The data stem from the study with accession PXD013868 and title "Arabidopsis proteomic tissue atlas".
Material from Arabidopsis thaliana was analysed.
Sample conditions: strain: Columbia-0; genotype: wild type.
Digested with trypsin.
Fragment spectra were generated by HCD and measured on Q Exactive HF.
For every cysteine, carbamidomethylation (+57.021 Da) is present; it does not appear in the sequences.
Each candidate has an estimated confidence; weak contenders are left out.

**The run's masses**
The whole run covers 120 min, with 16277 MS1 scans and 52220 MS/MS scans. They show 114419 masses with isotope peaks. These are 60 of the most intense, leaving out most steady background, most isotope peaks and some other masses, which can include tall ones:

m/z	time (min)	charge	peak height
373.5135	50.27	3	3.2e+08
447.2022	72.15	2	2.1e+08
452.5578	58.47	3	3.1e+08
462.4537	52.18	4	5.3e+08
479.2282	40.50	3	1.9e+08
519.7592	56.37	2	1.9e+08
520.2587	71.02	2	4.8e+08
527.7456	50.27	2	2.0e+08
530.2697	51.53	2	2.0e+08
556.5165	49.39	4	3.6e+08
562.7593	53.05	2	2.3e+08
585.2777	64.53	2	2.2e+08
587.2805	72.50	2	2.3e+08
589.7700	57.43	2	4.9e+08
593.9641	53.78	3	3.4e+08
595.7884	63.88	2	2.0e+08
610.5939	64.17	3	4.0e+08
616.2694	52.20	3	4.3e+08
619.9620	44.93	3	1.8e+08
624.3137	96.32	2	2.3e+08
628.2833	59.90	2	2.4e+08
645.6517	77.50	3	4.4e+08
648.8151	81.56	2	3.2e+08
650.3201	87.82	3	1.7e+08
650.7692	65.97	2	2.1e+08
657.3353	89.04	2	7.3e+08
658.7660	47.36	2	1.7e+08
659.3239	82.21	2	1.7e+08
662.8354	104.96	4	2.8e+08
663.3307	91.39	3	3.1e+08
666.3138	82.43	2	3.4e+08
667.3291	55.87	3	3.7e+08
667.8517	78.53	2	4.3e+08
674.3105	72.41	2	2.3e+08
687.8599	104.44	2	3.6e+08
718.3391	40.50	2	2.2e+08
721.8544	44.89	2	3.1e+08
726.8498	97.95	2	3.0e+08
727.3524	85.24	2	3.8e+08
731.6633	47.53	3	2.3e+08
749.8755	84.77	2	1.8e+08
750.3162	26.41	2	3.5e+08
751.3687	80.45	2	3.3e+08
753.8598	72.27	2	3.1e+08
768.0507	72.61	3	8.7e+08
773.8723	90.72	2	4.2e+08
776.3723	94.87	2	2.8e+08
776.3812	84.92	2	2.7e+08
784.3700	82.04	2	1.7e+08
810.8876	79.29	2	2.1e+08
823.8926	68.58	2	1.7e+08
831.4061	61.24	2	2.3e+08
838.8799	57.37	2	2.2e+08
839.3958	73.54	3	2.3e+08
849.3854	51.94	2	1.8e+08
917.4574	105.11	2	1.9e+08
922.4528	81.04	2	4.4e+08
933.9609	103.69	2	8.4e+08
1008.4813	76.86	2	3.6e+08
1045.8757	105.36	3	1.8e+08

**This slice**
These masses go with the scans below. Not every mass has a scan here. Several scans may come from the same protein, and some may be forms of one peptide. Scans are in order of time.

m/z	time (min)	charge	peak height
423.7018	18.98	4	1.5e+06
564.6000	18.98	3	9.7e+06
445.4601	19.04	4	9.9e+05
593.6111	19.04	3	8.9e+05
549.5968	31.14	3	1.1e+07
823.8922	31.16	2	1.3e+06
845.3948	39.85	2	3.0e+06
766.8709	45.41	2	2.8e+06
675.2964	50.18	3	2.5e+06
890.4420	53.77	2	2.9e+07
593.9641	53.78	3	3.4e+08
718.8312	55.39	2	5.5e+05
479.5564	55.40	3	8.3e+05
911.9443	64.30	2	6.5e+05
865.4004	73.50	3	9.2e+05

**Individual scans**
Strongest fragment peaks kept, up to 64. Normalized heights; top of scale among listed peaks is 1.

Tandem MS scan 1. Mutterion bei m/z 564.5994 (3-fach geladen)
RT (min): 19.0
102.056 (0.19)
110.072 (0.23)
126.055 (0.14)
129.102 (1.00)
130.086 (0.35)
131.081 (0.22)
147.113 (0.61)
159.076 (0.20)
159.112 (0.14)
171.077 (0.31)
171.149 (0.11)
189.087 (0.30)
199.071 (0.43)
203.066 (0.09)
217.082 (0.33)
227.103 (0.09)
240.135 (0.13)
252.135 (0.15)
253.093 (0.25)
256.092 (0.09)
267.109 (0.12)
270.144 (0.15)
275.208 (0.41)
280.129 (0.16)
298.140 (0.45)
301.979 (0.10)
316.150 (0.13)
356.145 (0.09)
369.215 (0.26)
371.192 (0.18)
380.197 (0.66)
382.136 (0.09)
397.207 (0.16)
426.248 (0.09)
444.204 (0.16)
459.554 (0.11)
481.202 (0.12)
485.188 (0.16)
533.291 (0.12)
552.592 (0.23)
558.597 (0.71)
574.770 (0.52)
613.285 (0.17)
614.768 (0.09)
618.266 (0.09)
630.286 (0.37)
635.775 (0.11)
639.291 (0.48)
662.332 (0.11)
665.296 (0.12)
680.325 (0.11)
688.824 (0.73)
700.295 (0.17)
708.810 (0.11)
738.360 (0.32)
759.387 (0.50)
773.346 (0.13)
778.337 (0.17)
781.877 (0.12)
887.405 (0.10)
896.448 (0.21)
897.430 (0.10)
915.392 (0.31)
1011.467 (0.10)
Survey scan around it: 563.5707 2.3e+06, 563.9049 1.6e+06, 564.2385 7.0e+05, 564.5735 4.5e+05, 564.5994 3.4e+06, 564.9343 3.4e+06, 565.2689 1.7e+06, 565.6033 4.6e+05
Putative IDs: {"ESVVEHDHPEEEKK": "99%"}
Source protein: Dehydrin COR47 (COR47, P31168)
Fragment matches: y1 147.11, y2 275.21, y4 533.29, y5 662.33, y6 759.39, y6++ 380.20, y7 896.45, y8 1011.47, y9++ 574.77, y10++ 639.29, y11++ 688.82, y11+++ 459.55, y12++ 738.36, y13++ 781.88, b2 217.08, b3 316.15, b13++ 773.35, y1-H2O 129.10, y1-NH3 130.09, y6-H2O++ 371.19, y10-H2O++ 630.29, b2-H2O 199.07, b3-H2O 298.14, b4-H2O 397.21, b7-H2O 778.34, b8-H2O 915.39, b11-H2O++ 635.78, b12-H2O++ 700.30, a1 102.06, a2 189.09, precursor-H2O+++ 558.60, int. PE 227.10, int. HD 253.09, int. EH 267.11, int. PEE 356.15, int. EHD 382.14, int. VEHD 481.20, int. PEEE 485.19, int. PEEEK 613.29, imm(H) 110.07

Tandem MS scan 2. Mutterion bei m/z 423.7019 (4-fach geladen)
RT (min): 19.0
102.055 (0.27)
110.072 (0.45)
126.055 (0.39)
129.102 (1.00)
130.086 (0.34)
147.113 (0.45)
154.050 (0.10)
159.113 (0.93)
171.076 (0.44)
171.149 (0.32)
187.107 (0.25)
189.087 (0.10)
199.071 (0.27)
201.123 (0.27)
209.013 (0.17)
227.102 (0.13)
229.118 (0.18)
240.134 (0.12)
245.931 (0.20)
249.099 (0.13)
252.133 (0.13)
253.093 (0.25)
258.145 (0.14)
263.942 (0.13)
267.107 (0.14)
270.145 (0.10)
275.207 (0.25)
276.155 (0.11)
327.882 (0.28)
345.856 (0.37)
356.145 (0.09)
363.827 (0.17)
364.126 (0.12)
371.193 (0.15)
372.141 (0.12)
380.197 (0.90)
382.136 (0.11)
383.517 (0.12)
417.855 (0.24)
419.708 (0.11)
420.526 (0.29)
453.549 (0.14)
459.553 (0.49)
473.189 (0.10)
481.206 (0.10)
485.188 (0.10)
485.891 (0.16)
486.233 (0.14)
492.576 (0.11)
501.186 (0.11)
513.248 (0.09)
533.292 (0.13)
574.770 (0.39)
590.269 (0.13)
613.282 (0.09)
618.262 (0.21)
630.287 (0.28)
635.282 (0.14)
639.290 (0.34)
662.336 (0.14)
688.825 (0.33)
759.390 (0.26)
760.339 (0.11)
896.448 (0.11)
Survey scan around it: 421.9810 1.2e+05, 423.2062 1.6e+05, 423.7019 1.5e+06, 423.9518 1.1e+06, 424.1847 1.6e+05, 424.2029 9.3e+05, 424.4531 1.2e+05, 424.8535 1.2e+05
Same neutral mass as scan 1, in a different charge state and at about the same time. Shared peaks include that scan's y5, y6, y6++, y7, y9++, y10++, y11++ and y11+++.
Putative IDs: {"ESVVEHDHPEEEKK": "99%"}
Source protein: Dehydrin COR47 (COR47, P31168)
Fragment matches: y1 147.11, y2 275.21, y4 533.29, y5 662.34, y6 759.39, y6++ 380.20, y7 896.45, y9++ 574.77, y9+++ 383.52, y10++ 639.29, y11++ 688.83, y11+++ 459.55, y12+++ 492.58, y1-H2O 129.10, y1-NH3 130.09, y4-H2O++ 258.15, y6-H2O++ 371.19, y10-H2O++ 630.29, b2-H2O 199.07, a1 102.06, a2 189.09, int. SV-CO 159.11, int. SV 187.11, int. VE-CO 201.12, int. PE 227.10, int. VE 229.12, int. EH-H2O 249.10, int. HD 253.09, int. EH 267.11, int. PEE 356.15, int. EHD-H2O 364.13, int. EHD 382.14, int. VEHD 481.21, int. PEEE 485.19, int. PEEEK 613.28, imm(H) 110.07

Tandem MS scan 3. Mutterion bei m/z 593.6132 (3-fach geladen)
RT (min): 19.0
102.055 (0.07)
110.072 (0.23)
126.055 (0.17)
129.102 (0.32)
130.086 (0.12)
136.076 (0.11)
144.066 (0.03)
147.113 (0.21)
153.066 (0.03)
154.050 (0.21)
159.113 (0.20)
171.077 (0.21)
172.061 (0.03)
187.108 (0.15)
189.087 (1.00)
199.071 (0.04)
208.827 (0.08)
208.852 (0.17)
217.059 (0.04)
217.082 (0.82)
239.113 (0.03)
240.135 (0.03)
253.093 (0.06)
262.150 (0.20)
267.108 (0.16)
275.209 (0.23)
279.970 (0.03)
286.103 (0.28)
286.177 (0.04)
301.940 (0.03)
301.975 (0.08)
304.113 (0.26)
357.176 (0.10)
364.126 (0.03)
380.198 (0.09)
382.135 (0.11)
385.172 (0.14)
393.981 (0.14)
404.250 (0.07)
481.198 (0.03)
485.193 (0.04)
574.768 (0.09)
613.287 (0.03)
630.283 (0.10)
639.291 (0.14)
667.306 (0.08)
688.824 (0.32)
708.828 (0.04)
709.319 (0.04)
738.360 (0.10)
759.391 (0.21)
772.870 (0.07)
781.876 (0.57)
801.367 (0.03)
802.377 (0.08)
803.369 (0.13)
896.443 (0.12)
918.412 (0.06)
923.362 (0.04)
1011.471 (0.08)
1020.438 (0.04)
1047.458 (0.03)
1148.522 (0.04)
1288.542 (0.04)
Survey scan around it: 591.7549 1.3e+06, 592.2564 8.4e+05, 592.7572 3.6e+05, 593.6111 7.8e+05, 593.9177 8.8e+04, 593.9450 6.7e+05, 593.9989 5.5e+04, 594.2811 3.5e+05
Relative to scan 2, this peptide measures about 87.04 Da heavier. Shared peaks include that scan's y1, y2, y6, y6++, y7, y9++, y10++ and y11++.
Putative IDs: {"SESVVEHDHPEEEKK": "99%"}
Source protein: Dehydrin COR47 (COR47, P31168)
Fragment matches: y1 147.11, y2 275.21, y3 404.25, y6 759.39, y6++ 380.20, y7 896.44, y8 1011.47, y9 1148.52, y9++ 574.77, y10++ 639.29, y11++ 688.82, y12++ 738.36, y13++ 781.88, b2 217.08, b3 304.11, b9 1020.44, y1-H2O 129.10, y1-NH3 130.09, y10-H2O++ 630.28, y13-H2O++ 772.87, b2-H2O 199.07, b3-H2O 286.10, b4-H2O 385.17, b6-H2O 613.29, a2 189.09, int. SV-CO 159.11, int. SV 187.11, int. EH-CO 239.11, int. HD 253.09, int. EH 267.11, int. SVV 286.18, int. EHD-H2O 364.13, int. EHD 382.14, imm(E) 102.06, imm(H) 110.07

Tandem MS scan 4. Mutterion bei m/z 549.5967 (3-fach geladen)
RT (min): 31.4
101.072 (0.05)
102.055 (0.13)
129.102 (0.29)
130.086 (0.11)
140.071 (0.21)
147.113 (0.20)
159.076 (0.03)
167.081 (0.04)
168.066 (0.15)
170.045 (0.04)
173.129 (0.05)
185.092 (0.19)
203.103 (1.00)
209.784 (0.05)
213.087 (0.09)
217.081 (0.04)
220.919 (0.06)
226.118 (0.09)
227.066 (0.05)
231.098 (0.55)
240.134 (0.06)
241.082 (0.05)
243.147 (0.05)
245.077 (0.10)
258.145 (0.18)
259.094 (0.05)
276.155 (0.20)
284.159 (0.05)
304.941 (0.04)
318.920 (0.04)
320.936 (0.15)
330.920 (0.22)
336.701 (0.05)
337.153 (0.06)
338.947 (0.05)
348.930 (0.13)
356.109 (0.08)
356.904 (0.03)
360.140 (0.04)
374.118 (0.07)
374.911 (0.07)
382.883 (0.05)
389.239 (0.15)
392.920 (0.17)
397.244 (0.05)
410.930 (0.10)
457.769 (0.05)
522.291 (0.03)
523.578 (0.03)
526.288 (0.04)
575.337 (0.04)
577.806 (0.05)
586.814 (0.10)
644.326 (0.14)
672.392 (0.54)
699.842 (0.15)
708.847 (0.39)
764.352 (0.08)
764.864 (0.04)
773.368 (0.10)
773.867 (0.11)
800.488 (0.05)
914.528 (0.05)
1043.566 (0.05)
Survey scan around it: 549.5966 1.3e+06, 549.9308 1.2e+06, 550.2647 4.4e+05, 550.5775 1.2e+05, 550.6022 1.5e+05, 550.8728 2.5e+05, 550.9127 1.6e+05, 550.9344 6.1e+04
Putative IDs: {"TEEDEENKPSVIEK": "99%"}
Source protein: Dehydrin COR47 (COR47, P31168)
Fragment matches: y1 147.11, y2 276.16, y3 389.24, y5 575.34, y6 672.39, y6++ 336.70, y7 800.49, y8 914.53, y8++ 457.77, y9 1043.57, y9++ 522.29, y10++ 586.81, y11++ 644.33, y12++ 708.85, y13++ 773.37, b2 231.10, b3 360.14, y1-H2O 129.10, y1-NH3 130.09, y2-H2O 258.15, y10-H2O++ 577.81, y12-H2O++ 699.84, b2-H2O 213.09, a2 203.10, int. PS-H2O 167.08, int. PS 185.09, int. ED-CO 217.08, int. ED-H2O 227.07, int. EE-H2O 241.08, int. NK 243.15, int. ED 245.08, int. EE 259.09, int. PSV 284.16, int. EED-H2O 356.11, int. EED 374.12, int. PSVI 397.24, int. PSVIE 526.29, imm(E) 102.06, y13++ M+1 773.87

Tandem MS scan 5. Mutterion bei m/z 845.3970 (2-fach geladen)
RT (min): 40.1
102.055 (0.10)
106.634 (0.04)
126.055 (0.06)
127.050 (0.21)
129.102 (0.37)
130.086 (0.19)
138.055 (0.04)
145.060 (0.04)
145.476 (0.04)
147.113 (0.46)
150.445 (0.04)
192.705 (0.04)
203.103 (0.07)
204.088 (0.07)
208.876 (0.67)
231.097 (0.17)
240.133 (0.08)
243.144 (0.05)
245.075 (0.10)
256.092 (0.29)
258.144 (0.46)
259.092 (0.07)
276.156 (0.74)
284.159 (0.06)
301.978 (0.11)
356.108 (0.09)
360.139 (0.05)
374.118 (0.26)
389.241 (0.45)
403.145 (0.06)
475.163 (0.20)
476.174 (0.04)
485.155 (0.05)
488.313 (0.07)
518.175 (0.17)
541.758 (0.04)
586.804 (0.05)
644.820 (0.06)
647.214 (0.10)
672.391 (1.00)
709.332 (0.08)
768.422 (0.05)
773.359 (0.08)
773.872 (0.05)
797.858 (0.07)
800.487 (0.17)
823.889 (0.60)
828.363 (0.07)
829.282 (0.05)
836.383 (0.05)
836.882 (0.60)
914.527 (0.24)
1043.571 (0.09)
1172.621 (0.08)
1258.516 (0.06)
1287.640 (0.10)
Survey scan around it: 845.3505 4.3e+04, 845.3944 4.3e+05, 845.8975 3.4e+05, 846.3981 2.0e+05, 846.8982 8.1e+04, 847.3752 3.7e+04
Relative to scan 4, the neutral mass is about 43.01 Da heavier. Shared peaks include scan 4's y2, y3, y6, y7, y8, y9, y10++ and y13++. Moved by the same mass: scan 4's b3 to 403.15.
Putative IDs: {"(carb)-TEEDEENKPSVIEK": "90%"}
Source protein: Dehydrin COR47 (COR47, P31168)
Fragment matches: y1 147.11, y2 276.16, y3 389.24, y4 488.31, y6 672.39, y7 800.49, y8 914.53, y9 1043.57, y10 1172.62, y10++ 586.80, y11 1287.64, y13++ 773.36, b1 145.06, b3 403.15, b4 518.18, b5 647.21, y1-H2O 129.10, y1-NH3 130.09, y2-H2O 258.14, b2-H2O 256.09, precursor-H2O++ 836.38, precursor-NH3++ 836.88, int. EE-CO 231.10, int. NK 243.14, int. ED 245.08, int. EE 259.09, int. PSV 284.16, int. EED-H2O 356.11, int. EED 374.12, imm(E) 102.06

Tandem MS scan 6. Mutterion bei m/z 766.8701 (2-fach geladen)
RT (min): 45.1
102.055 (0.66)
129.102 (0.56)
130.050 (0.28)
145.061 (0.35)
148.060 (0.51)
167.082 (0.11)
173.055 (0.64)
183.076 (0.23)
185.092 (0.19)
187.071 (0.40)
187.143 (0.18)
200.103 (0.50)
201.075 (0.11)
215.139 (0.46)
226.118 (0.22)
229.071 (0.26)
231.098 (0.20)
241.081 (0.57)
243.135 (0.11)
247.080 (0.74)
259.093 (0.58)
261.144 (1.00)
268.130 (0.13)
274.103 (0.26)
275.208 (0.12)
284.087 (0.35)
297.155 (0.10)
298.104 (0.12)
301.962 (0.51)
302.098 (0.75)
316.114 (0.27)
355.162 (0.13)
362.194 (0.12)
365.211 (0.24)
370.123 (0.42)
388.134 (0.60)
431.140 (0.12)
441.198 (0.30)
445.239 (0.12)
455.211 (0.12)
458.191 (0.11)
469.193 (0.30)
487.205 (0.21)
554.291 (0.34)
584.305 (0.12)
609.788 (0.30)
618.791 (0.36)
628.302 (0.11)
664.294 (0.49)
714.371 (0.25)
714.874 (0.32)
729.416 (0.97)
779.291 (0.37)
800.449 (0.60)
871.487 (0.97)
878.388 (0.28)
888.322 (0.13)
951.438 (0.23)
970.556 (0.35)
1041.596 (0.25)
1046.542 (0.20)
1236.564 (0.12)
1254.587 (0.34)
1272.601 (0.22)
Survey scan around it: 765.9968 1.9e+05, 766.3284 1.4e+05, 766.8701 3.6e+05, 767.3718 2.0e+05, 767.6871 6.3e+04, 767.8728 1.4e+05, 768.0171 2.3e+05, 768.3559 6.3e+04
Putative IDs: {"EEEVKPQETTTLE": "99%"}
Source protein: Dehydrin COR47 (COR47, P31168)
Fragment matches: y1 148.06, y2 261.14, y3 362.19, y9 1046.54, b2 259.09, b3 388.13, b4 487.21, b11 1272.60, y1-H2O 130.05, y2-H2O 243.14, b2-H2O 241.08, b3-H2O 370.12, b4-H2O 469.19, b8-H2O 951.44, b11-H2O 1254.59, a1 102.06, a2 231.10, int. PQE 355.16

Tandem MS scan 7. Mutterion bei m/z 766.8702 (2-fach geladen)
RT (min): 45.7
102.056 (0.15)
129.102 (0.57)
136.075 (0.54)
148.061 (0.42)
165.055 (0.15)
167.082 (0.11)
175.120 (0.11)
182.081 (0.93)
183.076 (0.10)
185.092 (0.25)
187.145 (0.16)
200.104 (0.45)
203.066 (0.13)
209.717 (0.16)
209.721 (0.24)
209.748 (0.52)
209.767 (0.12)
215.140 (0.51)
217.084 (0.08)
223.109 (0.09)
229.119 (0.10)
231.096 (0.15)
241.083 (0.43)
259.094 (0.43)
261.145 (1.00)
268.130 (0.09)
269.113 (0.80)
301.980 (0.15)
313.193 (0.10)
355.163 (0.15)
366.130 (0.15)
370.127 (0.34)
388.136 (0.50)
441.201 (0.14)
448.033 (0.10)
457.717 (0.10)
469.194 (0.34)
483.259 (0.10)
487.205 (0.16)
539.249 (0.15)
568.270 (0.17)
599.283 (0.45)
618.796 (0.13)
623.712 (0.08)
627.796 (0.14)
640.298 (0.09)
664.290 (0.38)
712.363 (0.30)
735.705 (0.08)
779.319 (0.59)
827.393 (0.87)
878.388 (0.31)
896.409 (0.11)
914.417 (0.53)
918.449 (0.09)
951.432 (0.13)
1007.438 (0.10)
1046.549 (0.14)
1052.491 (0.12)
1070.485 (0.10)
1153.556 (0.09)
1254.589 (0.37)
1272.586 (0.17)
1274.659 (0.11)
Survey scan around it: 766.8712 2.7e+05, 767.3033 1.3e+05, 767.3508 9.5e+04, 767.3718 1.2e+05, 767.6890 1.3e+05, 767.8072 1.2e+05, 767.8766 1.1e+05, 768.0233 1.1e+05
The same precursor as scan 6. The peaks in common include scan 6's b2, b3, b4, b11, y1, y2 and y9.
Putative IDs: {"EEEVKPQETTTLE": "99%"}
Source protein: Dehydrin COR47 (COR47, P31168)
Fragment matches: y1 148.06, y2 261.15, y8 918.45, y9 1046.55, y11 1274.66, b2 259.09, b3 388.14, b4 487.21, b6 712.36, b9 1070.49, b11 1272.59, b2-H2O 241.08, b3-H2O 370.13, b4-H2O 469.19, b8-H2O 951.43, b9-H2O 1052.49, b10-H2O 1153.56, b11-H2O 1254.59, b11-H2O++ 627.80, a1 102.06, a2 231.10, int. PQE 355.16, int. KPQE 483.26

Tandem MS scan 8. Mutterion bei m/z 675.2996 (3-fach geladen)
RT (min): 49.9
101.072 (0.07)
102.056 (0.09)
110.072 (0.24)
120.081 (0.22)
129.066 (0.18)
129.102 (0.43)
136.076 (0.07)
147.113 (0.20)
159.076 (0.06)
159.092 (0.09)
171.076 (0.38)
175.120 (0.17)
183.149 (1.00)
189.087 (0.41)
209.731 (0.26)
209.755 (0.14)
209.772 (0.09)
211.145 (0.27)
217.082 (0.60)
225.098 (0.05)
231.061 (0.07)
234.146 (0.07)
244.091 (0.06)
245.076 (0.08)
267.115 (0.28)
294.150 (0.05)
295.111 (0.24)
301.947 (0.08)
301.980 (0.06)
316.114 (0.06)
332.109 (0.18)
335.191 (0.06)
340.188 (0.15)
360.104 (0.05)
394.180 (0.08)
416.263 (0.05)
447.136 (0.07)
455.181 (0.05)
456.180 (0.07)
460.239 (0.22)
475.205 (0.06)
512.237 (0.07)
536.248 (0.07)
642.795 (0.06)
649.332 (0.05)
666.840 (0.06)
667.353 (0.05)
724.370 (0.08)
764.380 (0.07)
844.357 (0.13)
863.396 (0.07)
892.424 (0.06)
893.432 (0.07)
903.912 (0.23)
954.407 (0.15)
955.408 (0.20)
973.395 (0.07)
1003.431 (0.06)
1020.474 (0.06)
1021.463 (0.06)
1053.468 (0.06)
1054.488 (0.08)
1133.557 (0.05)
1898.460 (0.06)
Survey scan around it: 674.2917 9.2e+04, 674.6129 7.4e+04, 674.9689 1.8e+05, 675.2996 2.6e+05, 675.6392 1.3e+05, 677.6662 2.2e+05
Putative IDs: {"TDDDEDAKLQQDLNQM(ox)K selected as M+1": "99%"}
Source protein: Glutamate synthase 1 [NADH], chloroplastic (GLT1, Q9LV03)
Fragment matches: y1 147.11, y2 294.15, y4 536.25, y5 649.33, y7 892.42, y8 1020.47, y9 1133.56, y11++ 666.84, y12++ 724.37, y15++ 903.91, b2 217.08, b3 332.11, b4 447.14, b9 1003.43, y1-H2O 129.10, a2 189.09, int. EDA 316.11, int. DDE 360.10, imm(Q) 101.07, imm(E) 102.06, y7 M+1 893.43

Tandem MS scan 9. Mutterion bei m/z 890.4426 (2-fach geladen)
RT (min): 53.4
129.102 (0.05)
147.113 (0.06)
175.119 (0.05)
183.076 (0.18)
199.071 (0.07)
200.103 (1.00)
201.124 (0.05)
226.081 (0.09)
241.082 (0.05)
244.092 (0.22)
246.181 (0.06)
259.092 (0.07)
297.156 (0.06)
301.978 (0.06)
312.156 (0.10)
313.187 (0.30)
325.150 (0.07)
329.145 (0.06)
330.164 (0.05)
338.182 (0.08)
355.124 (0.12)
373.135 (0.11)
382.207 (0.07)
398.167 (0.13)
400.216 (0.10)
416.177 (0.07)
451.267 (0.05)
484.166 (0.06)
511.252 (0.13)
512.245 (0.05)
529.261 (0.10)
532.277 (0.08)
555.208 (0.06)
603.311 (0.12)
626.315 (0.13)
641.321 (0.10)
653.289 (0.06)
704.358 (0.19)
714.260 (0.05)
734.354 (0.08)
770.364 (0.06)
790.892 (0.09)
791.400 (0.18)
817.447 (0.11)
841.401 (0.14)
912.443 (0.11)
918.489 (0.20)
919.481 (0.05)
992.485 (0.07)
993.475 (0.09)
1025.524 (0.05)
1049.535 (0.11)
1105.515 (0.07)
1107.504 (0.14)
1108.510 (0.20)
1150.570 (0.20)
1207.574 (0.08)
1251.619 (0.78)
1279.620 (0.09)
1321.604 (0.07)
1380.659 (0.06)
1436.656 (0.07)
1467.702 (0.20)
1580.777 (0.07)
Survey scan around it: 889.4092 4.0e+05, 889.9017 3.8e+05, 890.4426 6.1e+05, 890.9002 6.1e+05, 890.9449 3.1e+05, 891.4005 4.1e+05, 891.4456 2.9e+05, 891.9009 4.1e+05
Putative IDs: {"AQISEPELAAEHEEVK": "99%"}
Source protein: Dehydrin COR47 (COR47, P31168)
Fragment matches: y1 147.11, y2 246.18, y5 641.32, y6 770.36, y7 841.40, y8 912.44, y9 1025.52, y11 1251.62, y12 1380.66, y13 1467.70, y13++ 734.35, y14 1580.78, y14++ 790.89, b2 200.10, b3 313.19, b4 400.22, b5 529.26, b6 626.32, y1-H2O 129.10, b2-NH3 183.08, b4-H2O 382.21, b5-H2O 511.25, b10-NH3 993.48, int. IS 201.12, int. ISE-H2O 312.16, int. ISE 330.16
Likely co-fragmented peptide: EENEETMTLTAEQQK/2 at m/z 890.90, with b2 259.09, b3 373.14, y5 603.31, y6 704.36, y8 918.49, y10 1150.57, y11 1279.62

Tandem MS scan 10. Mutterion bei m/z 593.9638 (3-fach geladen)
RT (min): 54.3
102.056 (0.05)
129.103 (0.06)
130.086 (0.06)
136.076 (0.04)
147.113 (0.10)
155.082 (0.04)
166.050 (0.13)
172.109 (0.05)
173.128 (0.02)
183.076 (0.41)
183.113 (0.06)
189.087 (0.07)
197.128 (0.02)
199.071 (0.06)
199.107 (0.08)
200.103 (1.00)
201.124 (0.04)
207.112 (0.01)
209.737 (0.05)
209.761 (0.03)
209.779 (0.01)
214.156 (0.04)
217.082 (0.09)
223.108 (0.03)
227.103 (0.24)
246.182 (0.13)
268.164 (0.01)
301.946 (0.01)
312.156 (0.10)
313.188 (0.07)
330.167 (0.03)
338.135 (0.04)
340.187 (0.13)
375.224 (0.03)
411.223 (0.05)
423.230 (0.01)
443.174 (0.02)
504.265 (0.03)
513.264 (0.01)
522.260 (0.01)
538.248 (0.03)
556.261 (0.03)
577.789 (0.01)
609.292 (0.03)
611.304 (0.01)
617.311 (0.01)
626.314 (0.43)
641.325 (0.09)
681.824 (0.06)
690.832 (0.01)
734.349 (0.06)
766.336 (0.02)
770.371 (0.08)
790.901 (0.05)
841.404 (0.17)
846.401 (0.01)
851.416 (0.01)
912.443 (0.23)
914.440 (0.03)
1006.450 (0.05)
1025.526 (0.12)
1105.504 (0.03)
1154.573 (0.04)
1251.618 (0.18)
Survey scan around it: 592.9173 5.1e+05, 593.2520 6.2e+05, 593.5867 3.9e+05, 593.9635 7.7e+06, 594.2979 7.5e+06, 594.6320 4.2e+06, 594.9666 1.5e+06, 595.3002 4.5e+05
The same neutral mass as scan 9, in a different charge state. Recurring here: that scan's y5, y6, y7, y8, y9, y11, y13++ and y14++.
Putative IDs: {"AQISEPELAAEHEEVK": "99%"}
Source protein: Dehydrin COR47 (COR47, P31168)
Fragment matches: y1 147.11, y2 246.18, y3 375.22, y4 504.27, y5 641.33, y6 770.37, y7 841.40, y8 912.44, y9 1025.53, y9++ 513.26, y10 1154.57, y10++ 577.79, y11 1251.62, y12++ 690.83, y13++ 734.35, y14++ 790.90, b2 200.10, b3 313.19, b6 626.31, y1-H2O 129.10, y1-NH3 130.09, y5-H2O++ 312.16, y11-H2O++ 617.31, y12-H2O++ 681.82, y15-NH3++ 846.40, b2-NH3 183.08, b6-NH3 609.29, b8-NH3 851.42, a2 172.11, int. IS-CO 173.13, int. IS-H2O 183.11, int. SE-CO 189.09, int. SE-H2O 199.07, int. EP-CO 199.11, int. IS 201.12, int. SE 217.08, int. EP 227.10, int. ISE 330.17, int. PEL 340.19, int. PELA 411.22, int. SEPE 443.17, int. PELAAE 611.30, imm(E) 102.06

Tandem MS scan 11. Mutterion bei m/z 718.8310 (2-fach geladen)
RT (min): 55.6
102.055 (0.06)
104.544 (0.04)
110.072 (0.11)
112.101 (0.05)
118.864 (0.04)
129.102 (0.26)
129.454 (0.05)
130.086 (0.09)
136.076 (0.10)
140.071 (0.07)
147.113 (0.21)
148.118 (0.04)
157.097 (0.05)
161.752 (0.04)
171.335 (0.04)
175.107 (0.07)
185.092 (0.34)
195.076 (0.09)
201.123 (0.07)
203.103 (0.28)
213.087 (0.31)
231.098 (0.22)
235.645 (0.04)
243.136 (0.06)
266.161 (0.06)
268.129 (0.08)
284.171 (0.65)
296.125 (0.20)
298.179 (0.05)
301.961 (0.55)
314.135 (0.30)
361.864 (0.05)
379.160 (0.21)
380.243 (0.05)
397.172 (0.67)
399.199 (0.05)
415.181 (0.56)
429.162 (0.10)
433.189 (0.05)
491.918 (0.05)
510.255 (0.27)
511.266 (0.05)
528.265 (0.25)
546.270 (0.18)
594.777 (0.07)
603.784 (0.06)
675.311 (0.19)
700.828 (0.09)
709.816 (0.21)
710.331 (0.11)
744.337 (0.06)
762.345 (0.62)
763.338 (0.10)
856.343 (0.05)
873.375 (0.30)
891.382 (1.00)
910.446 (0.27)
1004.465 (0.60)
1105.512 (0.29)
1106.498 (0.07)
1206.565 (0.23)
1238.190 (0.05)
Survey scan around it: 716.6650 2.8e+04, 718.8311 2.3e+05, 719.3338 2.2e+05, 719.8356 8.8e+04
Putative IDs: {"ETTTLESEFDHK": "99%"}
Source protein: Dehydrin COR47 (COR47, P31168)
Fragment matches: y1 147.11, y2 284.17, y3 399.20, y8 1004.47, y9 1105.51, y10 1206.57, y10++ 603.78, b2 231.10, b4 433.19, b5 546.27, b6 675.31, b7 762.35, b8 891.38, y1-H2O 129.10, y1-NH3 130.09, y2-H2O 266.16, y10-H2O++ 594.78, b2-H2O 213.09, b3-H2O 314.14, b4-H2O 415.18, b5-H2O 528.27, b7-H2O 744.34, b8-H2O 873.38, a1 102.06, a2 203.10, precursor-H2O++ 709.82, precursor-NH3++ 710.33, imm(H) 110.07, y1 M+1 148.12

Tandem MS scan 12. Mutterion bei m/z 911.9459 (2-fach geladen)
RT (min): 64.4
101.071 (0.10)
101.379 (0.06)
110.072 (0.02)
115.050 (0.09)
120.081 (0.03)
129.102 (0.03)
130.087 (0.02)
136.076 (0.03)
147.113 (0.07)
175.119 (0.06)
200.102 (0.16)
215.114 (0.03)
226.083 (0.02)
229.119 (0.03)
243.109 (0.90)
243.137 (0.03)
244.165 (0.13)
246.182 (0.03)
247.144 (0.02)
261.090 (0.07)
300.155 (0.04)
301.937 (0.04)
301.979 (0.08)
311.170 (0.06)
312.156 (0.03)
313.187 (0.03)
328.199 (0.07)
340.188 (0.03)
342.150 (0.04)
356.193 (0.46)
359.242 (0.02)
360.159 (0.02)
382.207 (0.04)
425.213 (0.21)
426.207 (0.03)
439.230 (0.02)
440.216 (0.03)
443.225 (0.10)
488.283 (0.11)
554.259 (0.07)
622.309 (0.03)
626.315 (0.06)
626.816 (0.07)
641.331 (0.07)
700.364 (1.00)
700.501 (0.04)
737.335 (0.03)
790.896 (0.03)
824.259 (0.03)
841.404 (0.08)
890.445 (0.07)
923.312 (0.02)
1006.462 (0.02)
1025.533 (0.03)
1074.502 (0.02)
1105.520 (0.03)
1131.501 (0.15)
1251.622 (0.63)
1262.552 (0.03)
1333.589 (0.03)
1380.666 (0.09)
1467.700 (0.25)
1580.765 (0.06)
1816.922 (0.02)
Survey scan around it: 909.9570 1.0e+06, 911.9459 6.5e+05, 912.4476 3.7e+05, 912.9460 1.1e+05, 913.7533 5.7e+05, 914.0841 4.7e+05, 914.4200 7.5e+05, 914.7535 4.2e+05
Relative to scan 9, this peptide measures about 43.01 Da heavier. Shared peaks include scan 9's y2, y5, y7, y9, y11, y12, y13 and y14++. Shifted by that mass: that scan's b2 to 243.11, b3 to 356.19, b4 to 443.23.
Putative IDs: {"(carb)-AQISEPELAAEHEEVK": "85%"}
Source protein: Dehydrin COR47 (COR47, P31168)
Fragment matches: y1 147.11, y2 246.18, y5 641.33, y7 841.40, y9 1025.53, y11 1251.62, y11++ 626.32, y12 1380.67, y13 1467.70, y14++ 790.90, b1 115.05, b2 243.11, b3 356.19, b4 443.23, y1-H2O 129.10, y1-NH3 130.09, b2-NH3 226.08, b4-H2O 425.21, b5-H2O 554.26, a2 215.11, a3 328.20, int. EV 229.12, int. PEL 340.19, imm(Q) 101.07, imm(H) 110.07, y11++ M+1 626.82

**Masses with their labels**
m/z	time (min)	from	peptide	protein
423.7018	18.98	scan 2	ESVVEHDHPEEEKK	COR47
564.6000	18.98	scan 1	ESVVEHDHPEEEKK	COR47
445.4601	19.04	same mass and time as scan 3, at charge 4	SESVVEHDHPEEEKK	COR47
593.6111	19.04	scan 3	SESVVEHDHPEEEKK	COR47
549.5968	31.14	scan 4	TEEDEENKPSVIEK	COR47
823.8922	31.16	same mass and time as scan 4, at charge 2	TEEDEENKPSVIEK	COR47
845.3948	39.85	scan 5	(carb)-TEEDEENKPSVIEK	COR47
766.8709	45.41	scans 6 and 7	EEEVKPQETTTLE	COR47
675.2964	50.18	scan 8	TDDDEDAKLQQDLNQM(ox)K selected as M+1	GLT1
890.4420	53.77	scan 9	AQISEPELAAEHEEVK	COR47
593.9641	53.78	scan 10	AQISEPELAAEHEEVK	COR47
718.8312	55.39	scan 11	ETTTLESEFDHK	COR47
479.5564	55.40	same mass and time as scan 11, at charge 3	ETTTLESEFDHK	COR47
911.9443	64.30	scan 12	(carb)-AQISEPELAAEHEEVK	COR47
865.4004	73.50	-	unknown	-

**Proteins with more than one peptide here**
- Scans 1, 2, 3, 4, 5, 6, 7, 9, 10, 11 and 12: 6 peptides of Dehydrin COR47 (COR47, P31168). These scans cover residues 42-76, 90-103 and 170-184 of its 265 residues.